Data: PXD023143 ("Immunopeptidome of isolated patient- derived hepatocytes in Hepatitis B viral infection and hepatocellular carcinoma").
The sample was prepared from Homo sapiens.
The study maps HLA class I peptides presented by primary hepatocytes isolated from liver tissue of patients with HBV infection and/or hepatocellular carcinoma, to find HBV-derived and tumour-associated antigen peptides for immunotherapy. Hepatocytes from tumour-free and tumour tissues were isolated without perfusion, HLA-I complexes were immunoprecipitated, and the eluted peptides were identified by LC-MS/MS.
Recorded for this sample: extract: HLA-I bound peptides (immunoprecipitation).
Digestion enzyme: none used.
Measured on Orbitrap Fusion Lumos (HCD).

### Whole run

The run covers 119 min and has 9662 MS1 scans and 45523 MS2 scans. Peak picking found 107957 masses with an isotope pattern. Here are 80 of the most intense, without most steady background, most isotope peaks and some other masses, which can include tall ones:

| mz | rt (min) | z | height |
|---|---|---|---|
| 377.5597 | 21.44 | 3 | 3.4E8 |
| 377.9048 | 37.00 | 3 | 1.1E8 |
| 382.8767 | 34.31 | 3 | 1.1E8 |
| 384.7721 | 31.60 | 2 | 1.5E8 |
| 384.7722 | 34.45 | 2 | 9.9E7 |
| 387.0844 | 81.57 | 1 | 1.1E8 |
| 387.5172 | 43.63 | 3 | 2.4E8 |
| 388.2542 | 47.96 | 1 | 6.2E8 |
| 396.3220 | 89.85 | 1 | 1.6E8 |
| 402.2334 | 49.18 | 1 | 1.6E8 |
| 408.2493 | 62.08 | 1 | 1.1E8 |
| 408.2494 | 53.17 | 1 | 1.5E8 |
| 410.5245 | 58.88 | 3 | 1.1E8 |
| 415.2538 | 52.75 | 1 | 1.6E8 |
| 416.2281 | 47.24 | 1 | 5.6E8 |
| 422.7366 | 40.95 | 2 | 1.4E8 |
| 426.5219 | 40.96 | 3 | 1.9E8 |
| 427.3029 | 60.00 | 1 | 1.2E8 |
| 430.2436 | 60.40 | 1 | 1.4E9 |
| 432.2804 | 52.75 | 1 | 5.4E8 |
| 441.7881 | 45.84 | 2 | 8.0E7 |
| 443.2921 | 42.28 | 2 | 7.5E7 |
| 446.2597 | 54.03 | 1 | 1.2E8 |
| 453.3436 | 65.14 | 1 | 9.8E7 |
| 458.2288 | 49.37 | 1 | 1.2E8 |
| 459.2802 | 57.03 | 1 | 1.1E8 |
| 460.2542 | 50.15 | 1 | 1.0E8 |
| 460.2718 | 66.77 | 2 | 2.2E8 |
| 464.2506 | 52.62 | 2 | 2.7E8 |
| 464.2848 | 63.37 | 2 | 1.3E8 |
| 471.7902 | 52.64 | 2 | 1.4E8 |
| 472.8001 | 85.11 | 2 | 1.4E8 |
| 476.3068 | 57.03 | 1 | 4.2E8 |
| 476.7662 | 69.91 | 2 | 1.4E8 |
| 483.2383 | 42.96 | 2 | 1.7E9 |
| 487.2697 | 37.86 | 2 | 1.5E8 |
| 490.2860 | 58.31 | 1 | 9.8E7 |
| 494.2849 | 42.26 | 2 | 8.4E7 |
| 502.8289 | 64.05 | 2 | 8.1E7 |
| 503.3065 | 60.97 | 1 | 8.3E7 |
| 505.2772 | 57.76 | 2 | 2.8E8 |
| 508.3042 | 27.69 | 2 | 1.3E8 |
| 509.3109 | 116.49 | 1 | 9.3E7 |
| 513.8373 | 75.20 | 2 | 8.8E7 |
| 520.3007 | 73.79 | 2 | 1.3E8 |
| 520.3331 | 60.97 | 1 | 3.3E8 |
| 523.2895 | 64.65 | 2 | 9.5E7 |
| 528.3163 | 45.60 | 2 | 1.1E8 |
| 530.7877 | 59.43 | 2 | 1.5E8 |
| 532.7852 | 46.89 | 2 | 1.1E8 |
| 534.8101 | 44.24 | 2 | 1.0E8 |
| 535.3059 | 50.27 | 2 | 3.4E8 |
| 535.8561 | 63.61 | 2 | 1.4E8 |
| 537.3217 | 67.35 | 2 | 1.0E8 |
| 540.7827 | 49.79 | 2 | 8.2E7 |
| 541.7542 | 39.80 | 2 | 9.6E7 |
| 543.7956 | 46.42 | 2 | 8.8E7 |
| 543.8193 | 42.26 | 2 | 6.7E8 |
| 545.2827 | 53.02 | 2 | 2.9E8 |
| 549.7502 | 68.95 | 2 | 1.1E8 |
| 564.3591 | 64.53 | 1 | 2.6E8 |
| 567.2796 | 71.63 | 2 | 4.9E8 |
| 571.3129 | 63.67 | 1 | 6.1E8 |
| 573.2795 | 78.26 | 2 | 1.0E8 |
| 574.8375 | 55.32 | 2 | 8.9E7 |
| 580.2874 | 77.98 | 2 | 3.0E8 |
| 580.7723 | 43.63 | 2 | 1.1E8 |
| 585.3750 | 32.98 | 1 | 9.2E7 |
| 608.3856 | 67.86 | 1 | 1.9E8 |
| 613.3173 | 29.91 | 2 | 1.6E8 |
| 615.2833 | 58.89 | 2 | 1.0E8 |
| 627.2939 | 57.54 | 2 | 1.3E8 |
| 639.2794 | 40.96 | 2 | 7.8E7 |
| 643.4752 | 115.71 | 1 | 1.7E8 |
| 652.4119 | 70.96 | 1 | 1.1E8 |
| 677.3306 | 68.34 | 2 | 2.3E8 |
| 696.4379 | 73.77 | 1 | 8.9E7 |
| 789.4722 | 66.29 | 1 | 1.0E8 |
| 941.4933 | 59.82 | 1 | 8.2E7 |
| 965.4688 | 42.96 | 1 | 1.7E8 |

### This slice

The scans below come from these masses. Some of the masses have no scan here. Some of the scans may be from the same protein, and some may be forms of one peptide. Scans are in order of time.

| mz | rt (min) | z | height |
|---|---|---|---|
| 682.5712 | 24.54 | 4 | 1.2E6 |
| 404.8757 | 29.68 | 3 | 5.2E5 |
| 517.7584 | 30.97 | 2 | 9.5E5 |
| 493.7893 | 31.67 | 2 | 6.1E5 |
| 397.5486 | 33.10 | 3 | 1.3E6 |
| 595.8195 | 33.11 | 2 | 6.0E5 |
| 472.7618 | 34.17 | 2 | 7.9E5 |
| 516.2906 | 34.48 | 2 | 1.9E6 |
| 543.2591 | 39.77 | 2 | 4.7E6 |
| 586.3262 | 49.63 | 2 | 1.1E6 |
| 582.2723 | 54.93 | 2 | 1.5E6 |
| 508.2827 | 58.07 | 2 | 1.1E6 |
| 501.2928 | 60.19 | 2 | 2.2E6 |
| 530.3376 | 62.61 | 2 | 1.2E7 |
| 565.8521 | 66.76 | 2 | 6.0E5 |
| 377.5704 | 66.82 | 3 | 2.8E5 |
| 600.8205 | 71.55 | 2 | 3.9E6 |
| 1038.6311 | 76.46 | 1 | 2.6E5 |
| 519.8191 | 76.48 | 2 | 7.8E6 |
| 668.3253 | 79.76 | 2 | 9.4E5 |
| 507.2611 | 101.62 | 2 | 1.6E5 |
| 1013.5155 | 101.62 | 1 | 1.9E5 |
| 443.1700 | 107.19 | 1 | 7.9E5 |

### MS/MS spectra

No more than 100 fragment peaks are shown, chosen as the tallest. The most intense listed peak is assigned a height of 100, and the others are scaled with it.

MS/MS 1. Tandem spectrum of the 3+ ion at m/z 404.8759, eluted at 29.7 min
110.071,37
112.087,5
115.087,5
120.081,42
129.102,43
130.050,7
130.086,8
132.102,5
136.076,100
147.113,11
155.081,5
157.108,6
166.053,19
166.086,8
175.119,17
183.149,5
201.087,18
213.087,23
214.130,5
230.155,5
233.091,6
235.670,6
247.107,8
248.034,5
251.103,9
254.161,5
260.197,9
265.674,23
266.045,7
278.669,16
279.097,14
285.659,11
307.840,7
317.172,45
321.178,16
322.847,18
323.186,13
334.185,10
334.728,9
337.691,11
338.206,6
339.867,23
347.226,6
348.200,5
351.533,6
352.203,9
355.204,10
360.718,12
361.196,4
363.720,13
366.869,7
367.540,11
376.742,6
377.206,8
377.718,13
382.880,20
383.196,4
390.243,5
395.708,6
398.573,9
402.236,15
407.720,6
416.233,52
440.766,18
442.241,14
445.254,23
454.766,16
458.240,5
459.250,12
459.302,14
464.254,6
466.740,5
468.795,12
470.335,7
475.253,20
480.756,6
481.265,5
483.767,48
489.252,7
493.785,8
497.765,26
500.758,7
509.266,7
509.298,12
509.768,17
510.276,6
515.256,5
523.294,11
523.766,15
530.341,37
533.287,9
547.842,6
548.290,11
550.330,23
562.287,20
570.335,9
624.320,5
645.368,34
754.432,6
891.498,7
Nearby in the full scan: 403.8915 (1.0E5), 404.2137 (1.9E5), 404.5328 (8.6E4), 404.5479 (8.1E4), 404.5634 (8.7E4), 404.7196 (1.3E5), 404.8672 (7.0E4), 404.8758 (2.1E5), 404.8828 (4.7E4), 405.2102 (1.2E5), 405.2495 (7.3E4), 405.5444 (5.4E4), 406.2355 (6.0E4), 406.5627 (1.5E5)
Peaks accounted for: immonium R-NH3 112.087 | immonium F 120.081 | immonium Y 136.076 | b2(2+) 157.108 | y2-H2O 201.087 | b4(2+) 278.669 | b5(2+) 352.203 | b6-NH3(2+) 407.720 | b6(2+) 416.233 | b7-NH3(2+) 489.252 | b7(2+) 497.765 | b8(2+) 562.287
Best match: RRKDFQYEA
Assignment confidence: 95%

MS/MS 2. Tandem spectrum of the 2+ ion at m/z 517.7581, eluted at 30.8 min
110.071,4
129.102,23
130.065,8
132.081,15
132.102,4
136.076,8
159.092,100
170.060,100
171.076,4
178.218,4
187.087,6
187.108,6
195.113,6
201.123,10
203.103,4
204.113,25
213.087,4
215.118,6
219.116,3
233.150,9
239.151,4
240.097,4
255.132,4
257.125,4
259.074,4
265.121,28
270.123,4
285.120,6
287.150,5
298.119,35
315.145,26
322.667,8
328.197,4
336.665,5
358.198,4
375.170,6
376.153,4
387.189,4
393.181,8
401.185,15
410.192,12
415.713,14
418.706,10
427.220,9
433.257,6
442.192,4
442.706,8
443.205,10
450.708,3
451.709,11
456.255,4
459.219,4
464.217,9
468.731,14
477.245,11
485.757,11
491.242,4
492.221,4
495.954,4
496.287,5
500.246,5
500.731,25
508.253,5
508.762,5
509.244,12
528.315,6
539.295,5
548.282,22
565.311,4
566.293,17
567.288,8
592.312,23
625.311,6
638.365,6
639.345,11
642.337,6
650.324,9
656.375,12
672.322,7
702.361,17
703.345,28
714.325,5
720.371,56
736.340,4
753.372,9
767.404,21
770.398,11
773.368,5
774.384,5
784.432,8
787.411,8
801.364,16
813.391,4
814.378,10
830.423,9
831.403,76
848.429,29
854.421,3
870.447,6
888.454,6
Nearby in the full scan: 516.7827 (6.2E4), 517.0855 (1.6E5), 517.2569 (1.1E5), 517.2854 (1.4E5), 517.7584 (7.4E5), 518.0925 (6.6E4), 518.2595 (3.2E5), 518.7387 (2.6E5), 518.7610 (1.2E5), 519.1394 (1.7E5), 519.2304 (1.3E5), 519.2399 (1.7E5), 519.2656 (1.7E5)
Peaks accounted for: immonium W 159.092 | y2-CH4SO 201.123 | QQ internal 257.125 | y2 265.121 | a2 287.150 | b2-NH3 298.119 | b2 315.145 | QKA internal 328.197 | y3-H2O 375.170 | y3-NH3 376.153 | y3 393.181 | b3 443.205 | b7-NH3(2+) 450.708 | QQKA internal 456.255 | b7(2+) 459.219 | y4 464.217 | parent-CH4SO(2+) 485.757 | parent-NH3(2+) 509.244 | y5-CH4SO 528.315 | y5 592.312 | b5-NH3 625.311 | b5 642.337 | y6-CH4SO 656.375 | y6-NH3 703.345 | y6 720.371 | b6-NH3 753.372 | b6 770.398 | y7-CH4SO 784.432 | y7-NH3 831.403 | y7 848.429
Best match: WQQKAQM[+15.9949]V
Assignment confidence: 99%

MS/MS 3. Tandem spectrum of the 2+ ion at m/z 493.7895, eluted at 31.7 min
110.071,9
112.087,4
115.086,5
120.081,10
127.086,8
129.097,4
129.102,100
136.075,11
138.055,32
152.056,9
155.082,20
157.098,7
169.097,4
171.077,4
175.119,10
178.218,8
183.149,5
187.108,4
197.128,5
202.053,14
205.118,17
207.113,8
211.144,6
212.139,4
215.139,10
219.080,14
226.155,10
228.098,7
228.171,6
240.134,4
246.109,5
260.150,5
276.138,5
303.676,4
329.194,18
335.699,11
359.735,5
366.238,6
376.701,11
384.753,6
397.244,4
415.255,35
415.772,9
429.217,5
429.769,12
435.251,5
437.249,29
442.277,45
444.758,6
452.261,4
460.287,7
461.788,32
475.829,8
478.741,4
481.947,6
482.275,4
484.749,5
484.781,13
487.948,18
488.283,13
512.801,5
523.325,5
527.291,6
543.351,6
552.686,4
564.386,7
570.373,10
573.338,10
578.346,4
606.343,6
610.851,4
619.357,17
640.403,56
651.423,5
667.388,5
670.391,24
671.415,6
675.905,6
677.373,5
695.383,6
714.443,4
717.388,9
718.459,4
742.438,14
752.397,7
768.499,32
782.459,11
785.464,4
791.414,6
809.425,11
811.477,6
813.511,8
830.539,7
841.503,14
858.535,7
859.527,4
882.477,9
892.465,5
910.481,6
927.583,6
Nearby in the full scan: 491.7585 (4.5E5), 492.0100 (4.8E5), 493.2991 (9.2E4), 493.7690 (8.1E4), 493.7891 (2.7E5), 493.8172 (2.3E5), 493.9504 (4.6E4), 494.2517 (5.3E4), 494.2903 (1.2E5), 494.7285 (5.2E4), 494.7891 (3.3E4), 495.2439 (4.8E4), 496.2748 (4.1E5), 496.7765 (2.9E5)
Peaks accounted for: b2-CH4SO 155.082 | y2-H2O 187.108 | y2 205.118 | b2 219.080 | y7(2+) 384.753 | y4-H2O 397.244 | y4 415.255 | b8(2+) 435.251 | parent-CH4SO(2+) 461.788 | parent-H2O(2+) 484.781 | y5 543.351 | y6 640.403 | b7-CH4SO 718.459 | y7 768.499 | b7 782.459
Best match: AM[+15.9949]KPKPLSV
Assignment confidence: 99%

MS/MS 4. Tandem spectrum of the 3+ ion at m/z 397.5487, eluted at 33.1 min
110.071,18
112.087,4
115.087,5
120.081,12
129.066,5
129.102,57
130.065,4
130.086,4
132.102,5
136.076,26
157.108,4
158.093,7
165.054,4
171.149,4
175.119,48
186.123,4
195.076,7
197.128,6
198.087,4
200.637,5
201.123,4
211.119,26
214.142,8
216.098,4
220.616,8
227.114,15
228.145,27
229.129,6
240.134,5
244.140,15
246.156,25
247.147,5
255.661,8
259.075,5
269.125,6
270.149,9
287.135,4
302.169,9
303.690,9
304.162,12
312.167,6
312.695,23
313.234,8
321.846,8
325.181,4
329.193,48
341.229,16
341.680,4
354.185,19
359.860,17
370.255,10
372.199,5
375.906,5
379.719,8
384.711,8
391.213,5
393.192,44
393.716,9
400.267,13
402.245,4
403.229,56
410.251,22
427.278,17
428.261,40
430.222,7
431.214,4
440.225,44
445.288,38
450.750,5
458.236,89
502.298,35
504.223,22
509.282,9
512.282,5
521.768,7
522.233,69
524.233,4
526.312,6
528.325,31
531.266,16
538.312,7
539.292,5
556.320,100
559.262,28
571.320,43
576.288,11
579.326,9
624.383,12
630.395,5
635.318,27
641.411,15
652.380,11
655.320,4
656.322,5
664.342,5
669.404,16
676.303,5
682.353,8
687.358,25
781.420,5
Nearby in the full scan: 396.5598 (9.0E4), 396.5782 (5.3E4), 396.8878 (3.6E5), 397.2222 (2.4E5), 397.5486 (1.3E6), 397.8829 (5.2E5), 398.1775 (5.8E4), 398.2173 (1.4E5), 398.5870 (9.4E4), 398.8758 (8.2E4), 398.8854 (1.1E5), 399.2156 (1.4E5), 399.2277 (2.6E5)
Peaks accounted for: immonium R-NH3 112.087 | y1-H2O 157.108 | y1-NH3 158.093 | y1 175.119 | b2-NH3 211.119 | b2 228.145 | y2-NH3 229.129 | y2 246.156 | b5-NH3(2+) 270.149 | a3 313.234 | y3-CH4SO 329.193 | b3 341.229 | b7-NH3(2+) 391.213 | y3 393.192 | a4 400.267 | b4-H2O 410.251 | b4 428.261 | y4-CH4SO 458.236 | y4-H2O 504.223 | y4 522.233 | a5 528.325 | b5-H2O 538.312 | b5-NH3 539.292 | b5 556.320 | y5-CH4SO 571.320 | y5 635.318 | a6 641.411 | b6-NH3 652.380 | b6 669.404 | b7-NH3 781.420
Best match: ARISQLEM[+15.9949]AR
Assignment confidence: 99%

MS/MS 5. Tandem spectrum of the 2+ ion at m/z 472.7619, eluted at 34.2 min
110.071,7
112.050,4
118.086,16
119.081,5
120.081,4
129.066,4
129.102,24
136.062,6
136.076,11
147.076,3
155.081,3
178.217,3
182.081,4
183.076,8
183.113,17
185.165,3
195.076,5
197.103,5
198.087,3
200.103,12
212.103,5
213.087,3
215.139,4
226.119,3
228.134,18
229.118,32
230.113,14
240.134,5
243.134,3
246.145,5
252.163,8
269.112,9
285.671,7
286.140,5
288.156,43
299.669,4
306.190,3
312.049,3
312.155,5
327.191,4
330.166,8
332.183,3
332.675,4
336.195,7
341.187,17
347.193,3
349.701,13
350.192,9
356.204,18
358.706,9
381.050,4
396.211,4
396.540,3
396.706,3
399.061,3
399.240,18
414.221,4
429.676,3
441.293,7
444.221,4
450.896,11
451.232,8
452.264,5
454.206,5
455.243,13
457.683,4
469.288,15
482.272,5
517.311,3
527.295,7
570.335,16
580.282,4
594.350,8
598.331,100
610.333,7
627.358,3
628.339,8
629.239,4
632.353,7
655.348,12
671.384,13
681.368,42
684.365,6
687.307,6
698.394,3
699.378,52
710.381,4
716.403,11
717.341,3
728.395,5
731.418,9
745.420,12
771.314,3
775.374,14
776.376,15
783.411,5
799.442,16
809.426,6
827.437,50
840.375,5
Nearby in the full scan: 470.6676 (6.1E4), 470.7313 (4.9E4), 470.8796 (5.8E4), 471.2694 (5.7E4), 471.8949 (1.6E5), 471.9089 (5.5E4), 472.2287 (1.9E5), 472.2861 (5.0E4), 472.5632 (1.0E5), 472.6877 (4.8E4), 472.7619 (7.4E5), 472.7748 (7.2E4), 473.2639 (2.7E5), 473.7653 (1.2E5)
Peaks accounted for: y1 118.086 | b2-NH3 183.076 | b2 200.103 | TQ-H2O internal 212.103 | LE-CO internal 215.139 | y2-H2O 228.134 | y2-NH3 229.118 | TQ internal 230.113 | LE internal 243.134 | y2 246.145 | b5(2+) 299.669 | y3-NH3 330.166 | b6-H2O(2+) 341.187 | y3 347.193 | b6(2+) 350.192 | b3 356.204 | b7(2+) 414.221 | a4 441.293 | b4-NH3 452.264 | b4 469.288 | QRLE internal 527.295 | a5 570.335 | b5 598.331 | a6 671.384 | b6-H2O 681.368 | b6 699.378 | y6-NH3 728.395 | y6 745.420 | a7 799.442 | b7-H2O 809.426 | b7 827.437
Best match: AQRLETQV
Assignment confidence: 99%

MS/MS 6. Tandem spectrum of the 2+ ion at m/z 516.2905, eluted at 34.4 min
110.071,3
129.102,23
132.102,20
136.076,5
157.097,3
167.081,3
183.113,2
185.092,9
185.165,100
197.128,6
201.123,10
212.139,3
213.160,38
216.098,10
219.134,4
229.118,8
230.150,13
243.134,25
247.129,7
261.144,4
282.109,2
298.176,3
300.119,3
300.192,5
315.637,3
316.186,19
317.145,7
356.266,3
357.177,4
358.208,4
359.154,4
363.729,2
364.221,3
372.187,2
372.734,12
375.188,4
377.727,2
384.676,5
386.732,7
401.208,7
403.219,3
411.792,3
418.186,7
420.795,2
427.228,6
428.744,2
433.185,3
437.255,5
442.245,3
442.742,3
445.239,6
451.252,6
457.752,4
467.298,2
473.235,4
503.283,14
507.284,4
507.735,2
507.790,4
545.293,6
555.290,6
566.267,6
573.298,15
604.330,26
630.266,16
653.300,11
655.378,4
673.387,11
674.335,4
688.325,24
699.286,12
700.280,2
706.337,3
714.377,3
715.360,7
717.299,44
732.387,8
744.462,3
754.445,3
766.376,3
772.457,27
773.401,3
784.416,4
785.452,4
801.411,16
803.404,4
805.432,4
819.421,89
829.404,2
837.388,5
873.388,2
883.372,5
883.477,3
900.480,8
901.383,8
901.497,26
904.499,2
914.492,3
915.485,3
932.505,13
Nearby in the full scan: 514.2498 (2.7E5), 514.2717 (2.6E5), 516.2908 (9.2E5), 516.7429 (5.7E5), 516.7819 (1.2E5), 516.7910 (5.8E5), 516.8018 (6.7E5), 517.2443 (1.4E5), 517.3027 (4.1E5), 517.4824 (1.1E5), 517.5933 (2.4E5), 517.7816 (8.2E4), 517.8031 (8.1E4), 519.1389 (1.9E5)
Peaks accounted for: y1 132.102 | LS-H2O internal 183.113 | a2 185.165 | LS internal 201.123 | TK-H2O internal 212.139 | b2 213.160 | SQ internal 216.098 | y2-H2O 229.118 | TK internal 230.150 | y2 247.129 | b3 300.192 | SQT internal 317.145 | y3-H2O 357.177 | QTK internal 358.208 | KQD internal 372.187 | y3 375.188 | y7-H2O(2+) 401.208 | SQTK internal 445.239 | y8-H2O(2+) 457.752 | TKQD internal 473.235 | y4 503.283 | parent-H2O(2+) 507.284 | parent-H2O(2+) isotope 507.790 | y5 604.330 | y6-H2O 714.377 | y6-NH3 715.360 | y6 732.387 | b7 785.452 | y7-H2O 801.411 | y7 819.421 | b8 900.480 | y8-H2O 914.492 | y8-NH3 915.485 | y8 932.505
Best match: VLSQTKQDI
Assignment confidence: 99%

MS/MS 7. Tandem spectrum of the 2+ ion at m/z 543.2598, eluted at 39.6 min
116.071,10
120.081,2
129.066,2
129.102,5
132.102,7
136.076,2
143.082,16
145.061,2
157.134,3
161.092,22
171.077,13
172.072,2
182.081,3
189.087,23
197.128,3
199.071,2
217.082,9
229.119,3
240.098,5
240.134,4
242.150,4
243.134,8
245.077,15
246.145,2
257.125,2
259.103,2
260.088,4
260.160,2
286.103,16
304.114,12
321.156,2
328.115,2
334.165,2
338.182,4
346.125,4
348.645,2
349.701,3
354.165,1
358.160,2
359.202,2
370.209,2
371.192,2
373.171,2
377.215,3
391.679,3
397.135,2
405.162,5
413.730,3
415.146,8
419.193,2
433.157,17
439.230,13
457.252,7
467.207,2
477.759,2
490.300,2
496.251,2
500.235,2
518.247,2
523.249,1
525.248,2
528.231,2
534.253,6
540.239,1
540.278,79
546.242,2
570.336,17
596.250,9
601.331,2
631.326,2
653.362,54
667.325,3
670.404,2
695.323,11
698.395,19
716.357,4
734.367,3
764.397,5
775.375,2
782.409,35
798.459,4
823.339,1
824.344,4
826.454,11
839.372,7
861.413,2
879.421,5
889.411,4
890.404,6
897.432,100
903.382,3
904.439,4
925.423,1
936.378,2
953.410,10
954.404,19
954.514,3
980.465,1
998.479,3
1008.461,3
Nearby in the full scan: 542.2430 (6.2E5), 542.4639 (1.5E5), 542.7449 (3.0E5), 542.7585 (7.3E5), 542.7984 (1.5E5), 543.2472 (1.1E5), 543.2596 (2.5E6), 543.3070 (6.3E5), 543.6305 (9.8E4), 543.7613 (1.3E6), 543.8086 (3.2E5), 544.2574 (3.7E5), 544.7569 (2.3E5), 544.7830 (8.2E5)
Peaks accounted for: immonium Y 136.076 | a2 161.092 | b2-H2O 171.077 | y1 182.081 | b2 189.087 | TD-H2O internal 199.071 | TD internal 217.082 | EI internal 243.134 | DE internal 245.077 | b3-H2O 286.103 | b3 304.114 | y2-NH3 321.156 | TDE-H2O internal 328.115 | y2 338.182 | TDE internal 346.125 | DEI internal 358.160 | TTR internal 359.202 | a4 405.162 | b4-H2O 415.146 | b4 433.157 | y3 439.230 | a5 518.247 | y4-NH3 523.249 | b5-H2O 528.231 | parent-H2O(2+) 534.253 | y4 540.278 | b5 546.242 | y5 653.362 | y6-H2O 764.397 | y6 782.409 | y7-H2O 879.421 | y7 897.432 | b8 904.439 | y8-H2O 980.465 | y8 998.479
Best match: STDEITTRY
Assignment confidence: 99%

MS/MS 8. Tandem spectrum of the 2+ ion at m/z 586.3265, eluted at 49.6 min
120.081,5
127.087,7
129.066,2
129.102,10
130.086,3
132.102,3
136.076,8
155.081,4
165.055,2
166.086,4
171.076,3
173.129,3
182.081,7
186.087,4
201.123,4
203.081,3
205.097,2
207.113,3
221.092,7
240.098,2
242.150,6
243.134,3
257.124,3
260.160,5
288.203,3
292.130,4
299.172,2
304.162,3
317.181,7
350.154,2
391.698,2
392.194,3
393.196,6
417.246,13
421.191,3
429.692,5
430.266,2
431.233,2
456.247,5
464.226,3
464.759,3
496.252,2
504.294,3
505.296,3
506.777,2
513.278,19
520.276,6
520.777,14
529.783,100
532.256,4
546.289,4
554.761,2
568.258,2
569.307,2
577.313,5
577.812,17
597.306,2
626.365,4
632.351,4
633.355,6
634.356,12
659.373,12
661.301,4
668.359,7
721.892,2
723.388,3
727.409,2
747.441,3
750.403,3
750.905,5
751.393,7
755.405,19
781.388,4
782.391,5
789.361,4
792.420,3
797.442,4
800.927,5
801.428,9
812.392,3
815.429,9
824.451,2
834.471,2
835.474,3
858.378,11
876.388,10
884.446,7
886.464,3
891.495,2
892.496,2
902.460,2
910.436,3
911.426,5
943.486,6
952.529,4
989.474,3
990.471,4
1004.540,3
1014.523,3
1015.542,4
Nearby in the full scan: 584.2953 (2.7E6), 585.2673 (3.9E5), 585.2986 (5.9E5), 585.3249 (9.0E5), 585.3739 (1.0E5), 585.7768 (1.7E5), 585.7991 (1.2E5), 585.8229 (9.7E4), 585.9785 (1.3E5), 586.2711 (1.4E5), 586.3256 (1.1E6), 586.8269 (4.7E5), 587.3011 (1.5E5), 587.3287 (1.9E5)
Peaks accounted for: y1 132.102 | y2 288.203 | y3 417.246 | b4-NH3 496.252 | b4 513.278 | b8(2+) 520.777 | y4 546.289 | parent-NH3(2+) 577.812 | b5 626.365 | y5 659.373 | a6 727.409 | b6 755.405 | b7 884.446 | y7 902.460 | y8 1015.542
Best match: RLQDIEERI
Assignment confidence: 95%

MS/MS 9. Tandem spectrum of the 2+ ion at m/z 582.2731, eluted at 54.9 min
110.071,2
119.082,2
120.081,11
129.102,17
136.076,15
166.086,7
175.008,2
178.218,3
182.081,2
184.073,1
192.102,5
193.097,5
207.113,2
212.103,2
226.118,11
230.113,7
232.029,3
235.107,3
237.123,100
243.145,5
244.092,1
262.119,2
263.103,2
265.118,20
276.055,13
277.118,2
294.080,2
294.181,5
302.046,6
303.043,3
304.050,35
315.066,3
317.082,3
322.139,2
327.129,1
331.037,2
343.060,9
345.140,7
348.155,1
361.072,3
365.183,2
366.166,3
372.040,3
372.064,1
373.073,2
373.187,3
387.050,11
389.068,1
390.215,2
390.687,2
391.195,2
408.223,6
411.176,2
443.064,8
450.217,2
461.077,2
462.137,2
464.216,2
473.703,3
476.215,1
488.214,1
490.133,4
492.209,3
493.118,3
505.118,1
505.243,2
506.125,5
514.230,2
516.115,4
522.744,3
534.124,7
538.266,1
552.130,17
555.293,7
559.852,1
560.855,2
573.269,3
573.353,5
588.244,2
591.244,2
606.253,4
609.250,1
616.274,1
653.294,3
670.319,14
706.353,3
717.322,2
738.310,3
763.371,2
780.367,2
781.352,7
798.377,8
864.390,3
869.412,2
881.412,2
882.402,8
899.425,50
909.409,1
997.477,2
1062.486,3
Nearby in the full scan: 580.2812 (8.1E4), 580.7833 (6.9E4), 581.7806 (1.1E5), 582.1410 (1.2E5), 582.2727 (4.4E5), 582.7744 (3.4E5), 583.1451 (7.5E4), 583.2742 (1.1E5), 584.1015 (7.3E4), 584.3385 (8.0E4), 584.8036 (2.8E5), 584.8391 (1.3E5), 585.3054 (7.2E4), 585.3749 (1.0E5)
Peaks accounted for: immonium F 120.081 | immonium Y 136.076 | y1 166.086 | TQ-H2O internal 212.103 | TQ internal 230.113 | DF-CO internal 235.107 | a2 237.123 | NK internal 243.145 | QD internal 244.092 | FN internal 262.119 | DF internal 263.103 | b2 265.118 | y2 294.181 | TQD-H2O internal 327.129 | TQD internal 345.140 | b3-H2O 348.155 | b3 366.166 | y3-H2O 390.215 | y6-H2O(2+) 390.687 | y3-NH3 391.195 | y3 408.223 | y7(2+) 450.217 | b4-H2O 476.215 | TQDF internal 492.209 | DFNK internal 505.243 | y8-H2O(2+) 522.744 | y4-NH3 538.266 | y4 555.293 | parent-H2O(2+) 573.269 | b5-H2O 591.244 | b5 609.250 | y5-NH3 653.294 | y5 670.319 | b6-H2O 738.310 | y6-H2O 780.367 | y6-NH3 781.352 | y6 798.377 | y7-H2O 881.412 | y7-NH3 882.402 | y7 899.425 | y8 1062.486
Best match: TYTQDFNKF
Assignment confidence: 99%

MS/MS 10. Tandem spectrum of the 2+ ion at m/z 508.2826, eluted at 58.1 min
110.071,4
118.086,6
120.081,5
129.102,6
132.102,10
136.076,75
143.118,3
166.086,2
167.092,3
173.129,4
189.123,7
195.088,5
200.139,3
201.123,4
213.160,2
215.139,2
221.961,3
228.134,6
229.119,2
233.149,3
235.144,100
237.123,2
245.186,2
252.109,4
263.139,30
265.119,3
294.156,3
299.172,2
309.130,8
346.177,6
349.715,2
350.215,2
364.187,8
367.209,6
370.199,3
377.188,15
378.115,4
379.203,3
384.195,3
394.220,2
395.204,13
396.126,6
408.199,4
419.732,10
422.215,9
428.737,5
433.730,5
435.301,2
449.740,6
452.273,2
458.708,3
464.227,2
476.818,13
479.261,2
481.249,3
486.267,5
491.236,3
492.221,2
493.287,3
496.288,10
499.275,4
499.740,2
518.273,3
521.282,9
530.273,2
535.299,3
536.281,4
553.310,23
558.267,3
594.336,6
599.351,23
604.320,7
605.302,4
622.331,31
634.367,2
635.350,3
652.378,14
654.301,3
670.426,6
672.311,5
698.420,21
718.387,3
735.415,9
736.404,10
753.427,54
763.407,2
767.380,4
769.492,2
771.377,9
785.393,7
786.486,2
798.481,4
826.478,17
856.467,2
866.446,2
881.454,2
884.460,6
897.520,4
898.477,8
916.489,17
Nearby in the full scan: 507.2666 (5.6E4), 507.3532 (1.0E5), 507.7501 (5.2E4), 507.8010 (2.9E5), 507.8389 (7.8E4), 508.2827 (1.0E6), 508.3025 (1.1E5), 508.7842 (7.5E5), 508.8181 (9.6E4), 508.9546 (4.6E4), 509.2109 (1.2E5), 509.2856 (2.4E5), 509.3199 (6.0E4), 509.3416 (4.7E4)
Peaks accounted for: immonium H 110.071 | y1 132.102 | immonium Y 136.076 | GH-CO internal 167.092 | TV-CO internal 173.129 | GH internal 195.088 | NL-CO internal 200.139 | TV internal 201.123 | NL internal 228.134 | a2 235.144 | YT-CO internal 237.123 | y2 245.186 | HN internal 252.109 | b2 263.139 | YT internal 265.119 | VGH internal 294.156 | GHN internal 309.130 | b3-H2O 346.177 | b3 364.187 | b7-H2O(2+) 377.188 | TVGH internal 395.204 | VGHN internal 408.199 | GHNL internal 422.215 | b8-H2O(2+) 433.730 | y8-H2O(2+) 449.740 | y4-NH3 479.261 | y4 496.288 | parent-H2O(2+) 499.275 | y5-NH3 536.281 | y5 553.310 | y6-NH3 635.350 | y6 652.378 | y7-H2O 735.415 | y7-NH3 736.404 | y7 753.427 | b7 771.377 | a8 856.467 | b8-H2O 866.446 | b8 884.460 | y8-H2O 898.477 | y8 916.489
Best match: VYTVGHNLI
Assignment confidence: 99%

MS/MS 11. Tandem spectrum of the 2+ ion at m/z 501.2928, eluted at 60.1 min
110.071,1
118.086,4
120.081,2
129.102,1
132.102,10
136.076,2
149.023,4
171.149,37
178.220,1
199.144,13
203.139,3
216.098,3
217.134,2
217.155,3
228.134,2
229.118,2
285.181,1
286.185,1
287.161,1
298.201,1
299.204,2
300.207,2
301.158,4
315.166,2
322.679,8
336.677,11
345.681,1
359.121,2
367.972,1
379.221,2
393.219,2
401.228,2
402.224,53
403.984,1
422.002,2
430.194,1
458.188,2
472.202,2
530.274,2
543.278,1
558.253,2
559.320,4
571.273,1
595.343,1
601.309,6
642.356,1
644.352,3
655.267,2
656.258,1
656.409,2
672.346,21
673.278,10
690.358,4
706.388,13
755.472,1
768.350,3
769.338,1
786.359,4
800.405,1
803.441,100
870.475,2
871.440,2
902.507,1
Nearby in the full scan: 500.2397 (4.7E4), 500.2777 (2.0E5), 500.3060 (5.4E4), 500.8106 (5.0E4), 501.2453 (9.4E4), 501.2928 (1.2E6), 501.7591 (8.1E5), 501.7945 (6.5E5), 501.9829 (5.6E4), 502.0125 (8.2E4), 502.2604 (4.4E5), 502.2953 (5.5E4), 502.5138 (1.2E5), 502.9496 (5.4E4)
Peaks accounted for: immonium F 120.081 | y1 132.102 | a2 171.149 | b2 199.144 | y2 203.139 | y7-H2O(2+) 393.219 | PFR internal 401.228 | y7(2+) 402.224 | PFRE internal 530.274 | y5 559.320 | PFREA internal 601.309 | PFREAA internal 672.346 | y6 706.388 | y7 803.441 | b8 870.475 | y8 902.507
Best match: VVPFREAAL
Assignment confidence: 95%

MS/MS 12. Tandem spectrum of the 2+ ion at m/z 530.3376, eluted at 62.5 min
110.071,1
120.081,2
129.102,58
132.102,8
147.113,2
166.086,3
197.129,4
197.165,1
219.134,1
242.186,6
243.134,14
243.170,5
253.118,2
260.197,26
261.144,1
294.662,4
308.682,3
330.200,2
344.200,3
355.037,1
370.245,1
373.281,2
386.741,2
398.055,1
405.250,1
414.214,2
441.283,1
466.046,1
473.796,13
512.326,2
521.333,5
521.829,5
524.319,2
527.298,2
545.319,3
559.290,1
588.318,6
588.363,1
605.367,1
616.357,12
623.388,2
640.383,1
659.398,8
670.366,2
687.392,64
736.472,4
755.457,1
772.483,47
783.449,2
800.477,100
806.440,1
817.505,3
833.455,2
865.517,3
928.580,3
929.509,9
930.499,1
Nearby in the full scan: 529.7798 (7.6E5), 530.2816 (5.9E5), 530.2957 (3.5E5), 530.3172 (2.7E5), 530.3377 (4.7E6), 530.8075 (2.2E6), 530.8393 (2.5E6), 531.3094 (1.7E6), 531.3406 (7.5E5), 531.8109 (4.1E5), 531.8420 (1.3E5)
Peaks accounted for: immonium F 120.081 | y1 132.102 | y2-H2O 242.186 | y2-NH3 243.170 | y2 260.197 | b5(2+) 308.682 | b6(2+) 344.200 | y3 373.281 | parent-H2O(2+) 521.333 | parent-NH3(2+) 521.829 | b4 545.319 | a5 588.363 | b5 616.357 | a6 659.398 | b6-NH3 670.366 | b6 687.392 | a7 772.483 | b7-NH3 783.449 | b7 800.477 | b8 928.580
Best match: FQRLAALKL
Assignment confidence: 80%
Could also be: RQFIAAIKL 5%
The evidence is split between these peptides.

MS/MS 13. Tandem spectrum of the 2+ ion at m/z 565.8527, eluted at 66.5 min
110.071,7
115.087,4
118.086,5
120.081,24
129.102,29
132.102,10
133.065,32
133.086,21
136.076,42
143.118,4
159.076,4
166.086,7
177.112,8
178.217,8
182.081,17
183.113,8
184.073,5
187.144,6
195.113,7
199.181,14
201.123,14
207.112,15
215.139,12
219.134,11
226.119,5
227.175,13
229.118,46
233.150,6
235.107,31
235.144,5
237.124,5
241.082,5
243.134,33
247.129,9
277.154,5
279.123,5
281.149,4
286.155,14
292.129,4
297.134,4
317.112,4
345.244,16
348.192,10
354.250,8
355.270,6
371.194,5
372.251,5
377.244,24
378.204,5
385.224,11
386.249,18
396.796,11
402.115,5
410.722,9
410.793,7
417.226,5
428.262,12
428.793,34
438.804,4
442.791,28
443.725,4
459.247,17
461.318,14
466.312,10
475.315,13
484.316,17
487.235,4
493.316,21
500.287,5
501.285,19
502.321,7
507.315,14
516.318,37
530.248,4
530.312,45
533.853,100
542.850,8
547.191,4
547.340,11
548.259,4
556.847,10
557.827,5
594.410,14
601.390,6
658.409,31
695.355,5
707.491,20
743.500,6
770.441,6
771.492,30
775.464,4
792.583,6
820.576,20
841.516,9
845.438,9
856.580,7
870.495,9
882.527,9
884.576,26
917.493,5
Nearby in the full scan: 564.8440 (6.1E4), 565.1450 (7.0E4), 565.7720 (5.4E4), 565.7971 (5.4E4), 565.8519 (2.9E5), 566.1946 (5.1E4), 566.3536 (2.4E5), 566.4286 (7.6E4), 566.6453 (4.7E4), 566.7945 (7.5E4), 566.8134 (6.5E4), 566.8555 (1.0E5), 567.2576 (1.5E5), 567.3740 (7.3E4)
Peaks accounted for: y1 118.086 | y2-H2O 229.118 | y2 247.129 | LIK internal 355.270 | b6-H2O(2+) 377.244 | b6(2+) 386.249 | b3 417.226 | b7(2+) 442.791 | b4-CH4SO 466.312 | KLLE internal 484.316 | a4 502.321 | b8(2+) 507.315 | b4 530.312 | parent-CH4SO(2+) 533.853 | parent-H2O(2+) 556.847 | b5-CH4SO 594.410 | y5 601.390 | b5 658.409 | b6-CH4SO 707.491 | a6 743.500 | b6 771.492 | b7-CH4SO 820.576 | a7 856.580 | b7 884.576
Best match: RM[+15.9949]LIKLLEV
Assignment confidence: 99%

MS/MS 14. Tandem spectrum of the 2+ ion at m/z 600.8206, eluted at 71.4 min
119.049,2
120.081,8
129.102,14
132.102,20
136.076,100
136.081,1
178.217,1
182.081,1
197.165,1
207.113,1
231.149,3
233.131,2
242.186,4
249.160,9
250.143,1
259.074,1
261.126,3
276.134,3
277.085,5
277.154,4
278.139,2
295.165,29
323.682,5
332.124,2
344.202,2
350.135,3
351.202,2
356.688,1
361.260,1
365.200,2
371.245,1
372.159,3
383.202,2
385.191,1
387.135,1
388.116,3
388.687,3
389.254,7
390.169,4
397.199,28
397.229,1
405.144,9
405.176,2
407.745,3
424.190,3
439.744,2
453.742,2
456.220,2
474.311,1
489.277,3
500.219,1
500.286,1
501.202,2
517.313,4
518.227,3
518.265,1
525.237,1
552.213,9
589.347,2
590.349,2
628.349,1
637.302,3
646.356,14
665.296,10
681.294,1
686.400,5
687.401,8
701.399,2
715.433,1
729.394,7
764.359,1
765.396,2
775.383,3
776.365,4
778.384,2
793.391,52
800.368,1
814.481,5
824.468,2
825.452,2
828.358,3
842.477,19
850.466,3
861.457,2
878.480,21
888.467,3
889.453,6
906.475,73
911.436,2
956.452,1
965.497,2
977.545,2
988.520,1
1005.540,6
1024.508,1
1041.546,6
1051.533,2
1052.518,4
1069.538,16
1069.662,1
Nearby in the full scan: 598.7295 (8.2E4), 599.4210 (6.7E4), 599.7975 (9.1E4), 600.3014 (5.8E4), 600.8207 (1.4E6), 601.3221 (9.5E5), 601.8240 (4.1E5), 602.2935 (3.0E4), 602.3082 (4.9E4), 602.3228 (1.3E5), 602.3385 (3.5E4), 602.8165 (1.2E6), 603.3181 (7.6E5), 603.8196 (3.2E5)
Peaks accounted for: immonium F 120.081 | y1 132.102 | immonium Y 136.076 | M[+15.9949]L-CO internal 233.131 | b2 242.186 | EM[+15.9949]-H2O internal 259.074 | M[+15.9949]L internal 261.126 | FQ internal 276.134 | EM[+15.9949] internal 277.085 | y2-H2O 277.154 | y2 295.165 | b5(2+) 323.682 | a3 361.260 | b3-H2O 371.245 | EM[+15.9949]L-H2O internal 372.159 | QEM[+15.9949]-H2O internal 387.135 | b6-NH3(2+) 388.687 | b3 389.254 | EM[+15.9949]L internal 390.169 | b6(2+) 397.199 | QEM[+15.9949] internal 405.144 | FQE internal 405.176 | M[+15.9949]LY internal 424.190 | b7(2+) 453.742 | b4-NH3 500.286 | b4 517.313 | QEM[+15.9949]L internal 518.227 | FQEM[+15.9949] internal 552.213 | b5-H2O 628.349 | b5 646.356 | b6-CH4SO 729.394 | a6 765.396 | b6-H2O 775.383 | b6-NH3 776.365 | b6 793.391 | b7-CH4SO 842.477 | a7 878.480 | b7-H2O 888.467 | b7-NH3 889.453 | b7 906.475 | b8-CH4SO 1005.540 | a8 1041.546 | b8-H2O 1051.533 | b8-NH3 1052.518 | b8 1069.538
Best match: KIFQEM[+15.9949]LYI
Assignment confidence: 99%

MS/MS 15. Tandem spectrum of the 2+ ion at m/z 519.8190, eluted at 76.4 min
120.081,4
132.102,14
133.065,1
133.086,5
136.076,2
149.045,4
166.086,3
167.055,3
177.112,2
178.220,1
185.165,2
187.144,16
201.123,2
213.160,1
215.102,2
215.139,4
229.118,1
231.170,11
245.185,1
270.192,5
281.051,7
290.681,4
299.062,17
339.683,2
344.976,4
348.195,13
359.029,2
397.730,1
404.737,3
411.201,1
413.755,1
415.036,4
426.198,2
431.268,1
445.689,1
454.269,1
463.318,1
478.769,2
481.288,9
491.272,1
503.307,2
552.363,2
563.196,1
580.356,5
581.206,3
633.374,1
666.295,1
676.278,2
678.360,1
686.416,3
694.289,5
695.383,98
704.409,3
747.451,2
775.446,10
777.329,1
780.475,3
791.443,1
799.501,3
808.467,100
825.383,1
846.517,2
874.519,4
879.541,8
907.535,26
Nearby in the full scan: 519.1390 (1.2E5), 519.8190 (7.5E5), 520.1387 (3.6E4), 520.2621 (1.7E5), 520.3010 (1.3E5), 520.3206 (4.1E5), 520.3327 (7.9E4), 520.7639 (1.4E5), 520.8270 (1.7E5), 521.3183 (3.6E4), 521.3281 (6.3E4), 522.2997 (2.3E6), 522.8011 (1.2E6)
Peaks accounted for: y1 132.102 | DL-CO internal 201.123 | y2-H2O 213.160 | VD internal 215.102 | DL internal 229.118 | y2 231.170 | b2 270.192 | b5(2+) 290.681 | b6-NH3(2+) 339.683 | b6(2+) 348.195 | b7(2+) 404.737 | PNVD internal 426.198 | b8(2+) 454.269 | b4 481.288 | a5 552.363 | b5 580.356 | b6-NH3 678.360 | b6 695.383 | a7 780.475 | b7-NH3 791.443 | b7 808.467 | a8 879.541 | b8 907.535
Best match: RLPNVDLVL
Assignment confidence: 99%

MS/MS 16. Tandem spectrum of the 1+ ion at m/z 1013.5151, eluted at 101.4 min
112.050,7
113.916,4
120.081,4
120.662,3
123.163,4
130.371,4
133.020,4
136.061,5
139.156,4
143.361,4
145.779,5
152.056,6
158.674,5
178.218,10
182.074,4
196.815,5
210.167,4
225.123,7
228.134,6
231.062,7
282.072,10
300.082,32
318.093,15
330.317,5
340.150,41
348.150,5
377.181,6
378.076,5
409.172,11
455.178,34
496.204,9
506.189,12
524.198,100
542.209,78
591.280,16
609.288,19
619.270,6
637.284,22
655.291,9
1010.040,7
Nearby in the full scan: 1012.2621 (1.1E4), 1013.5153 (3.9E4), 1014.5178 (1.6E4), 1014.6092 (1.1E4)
Peaks accounted for: b2 225.123 | y2-H2O 228.134 | DD internal 231.062 | DDS-H2O internal 300.082 | DDS internal 318.093 | b3 340.150 | b4 455.178 | b5-H2O 524.198 | b5 542.209 | b6-H2O 637.284 | b6 655.291
Best match: [-17.0265]-QLDDSILNI
Assignment confidence: 99%

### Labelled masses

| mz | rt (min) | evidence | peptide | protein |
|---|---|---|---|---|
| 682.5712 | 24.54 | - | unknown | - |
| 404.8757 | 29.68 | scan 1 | RRKDFQYEA | TFIP11 |
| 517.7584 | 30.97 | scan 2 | WQQKAQM[+15.9949]V | MSN |
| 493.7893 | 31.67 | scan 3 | AM[+15.9949]KPKPLSV | BIRC6 |
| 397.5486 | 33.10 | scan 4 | ARISQLEM[+15.9949]AR | MSN |
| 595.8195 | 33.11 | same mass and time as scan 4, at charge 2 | ARISQLEM[+15.9949]AR | MSN |
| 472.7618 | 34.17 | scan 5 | AQRLETQV | LAMB3 |
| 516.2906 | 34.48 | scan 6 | VLSQTKQDI | LAMB3 |
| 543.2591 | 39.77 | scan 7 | STDEITTRY | KLB |
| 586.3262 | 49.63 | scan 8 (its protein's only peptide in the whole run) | RLQDIEERI | RBM41 (rests on one peptide) |
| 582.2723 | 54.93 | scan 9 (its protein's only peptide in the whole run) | TYTQDFNKF | CALCA (rests on one peptide) |
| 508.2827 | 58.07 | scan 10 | VYTVGHNLI | KLB |
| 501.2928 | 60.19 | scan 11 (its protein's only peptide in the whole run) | VVPFREAAL | UTP25 (rests on one peptide) |
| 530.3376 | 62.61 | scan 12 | FQRLAALKL (uncertain) | - |
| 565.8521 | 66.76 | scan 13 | RM[+15.9949]LIKLLEV | SPTBN1 (or a close relative) |
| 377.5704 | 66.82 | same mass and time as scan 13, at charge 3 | RM[+15.9949]LIKLLEV | SPTBN1 (or a close relative) |
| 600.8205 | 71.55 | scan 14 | KIFQEM[+15.9949]LYI | SPTBN1 |
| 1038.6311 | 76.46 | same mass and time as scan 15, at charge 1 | RLPNVDLVL | LAMB3 |
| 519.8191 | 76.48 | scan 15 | RLPNVDLVL | LAMB3 |
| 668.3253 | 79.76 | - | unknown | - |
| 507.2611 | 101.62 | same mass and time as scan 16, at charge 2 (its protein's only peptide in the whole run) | [-17.0265]-QLDDSILNI | CRLF3 (rests on one peptide) |
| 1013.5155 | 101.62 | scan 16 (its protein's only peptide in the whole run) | [-17.0265]-QLDDSILNI | CRLF3 (rests on one peptide) |
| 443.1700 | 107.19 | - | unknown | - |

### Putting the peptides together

- Scans 2 and 4: 2 peptides of Moesin (MSN, P26038). These scans cover residues 426-435 and 445-452 of its 577 residues.
- Scans 5, 6 and 15: 3 peptides of Laminin subunit beta-3 (LAMB3, Q13751). These scans cover residues 867-874 and 941-956 of its 1172 residues.
- Scans 7 and 10: 2 peptides of Beta-klotho (KLB, Q86Z14). These scans cover residues 18-26 and 266-274 of its 1044 residues.
- Scans 13 and 14: 2 peptides of Spectrin beta chain, non-erythrocytic 1 (SPTBN1, Q01082). These scans cover residues 86-94 and 532-540 of its 2364 residues. 1 of the peptides could also come from a close relative.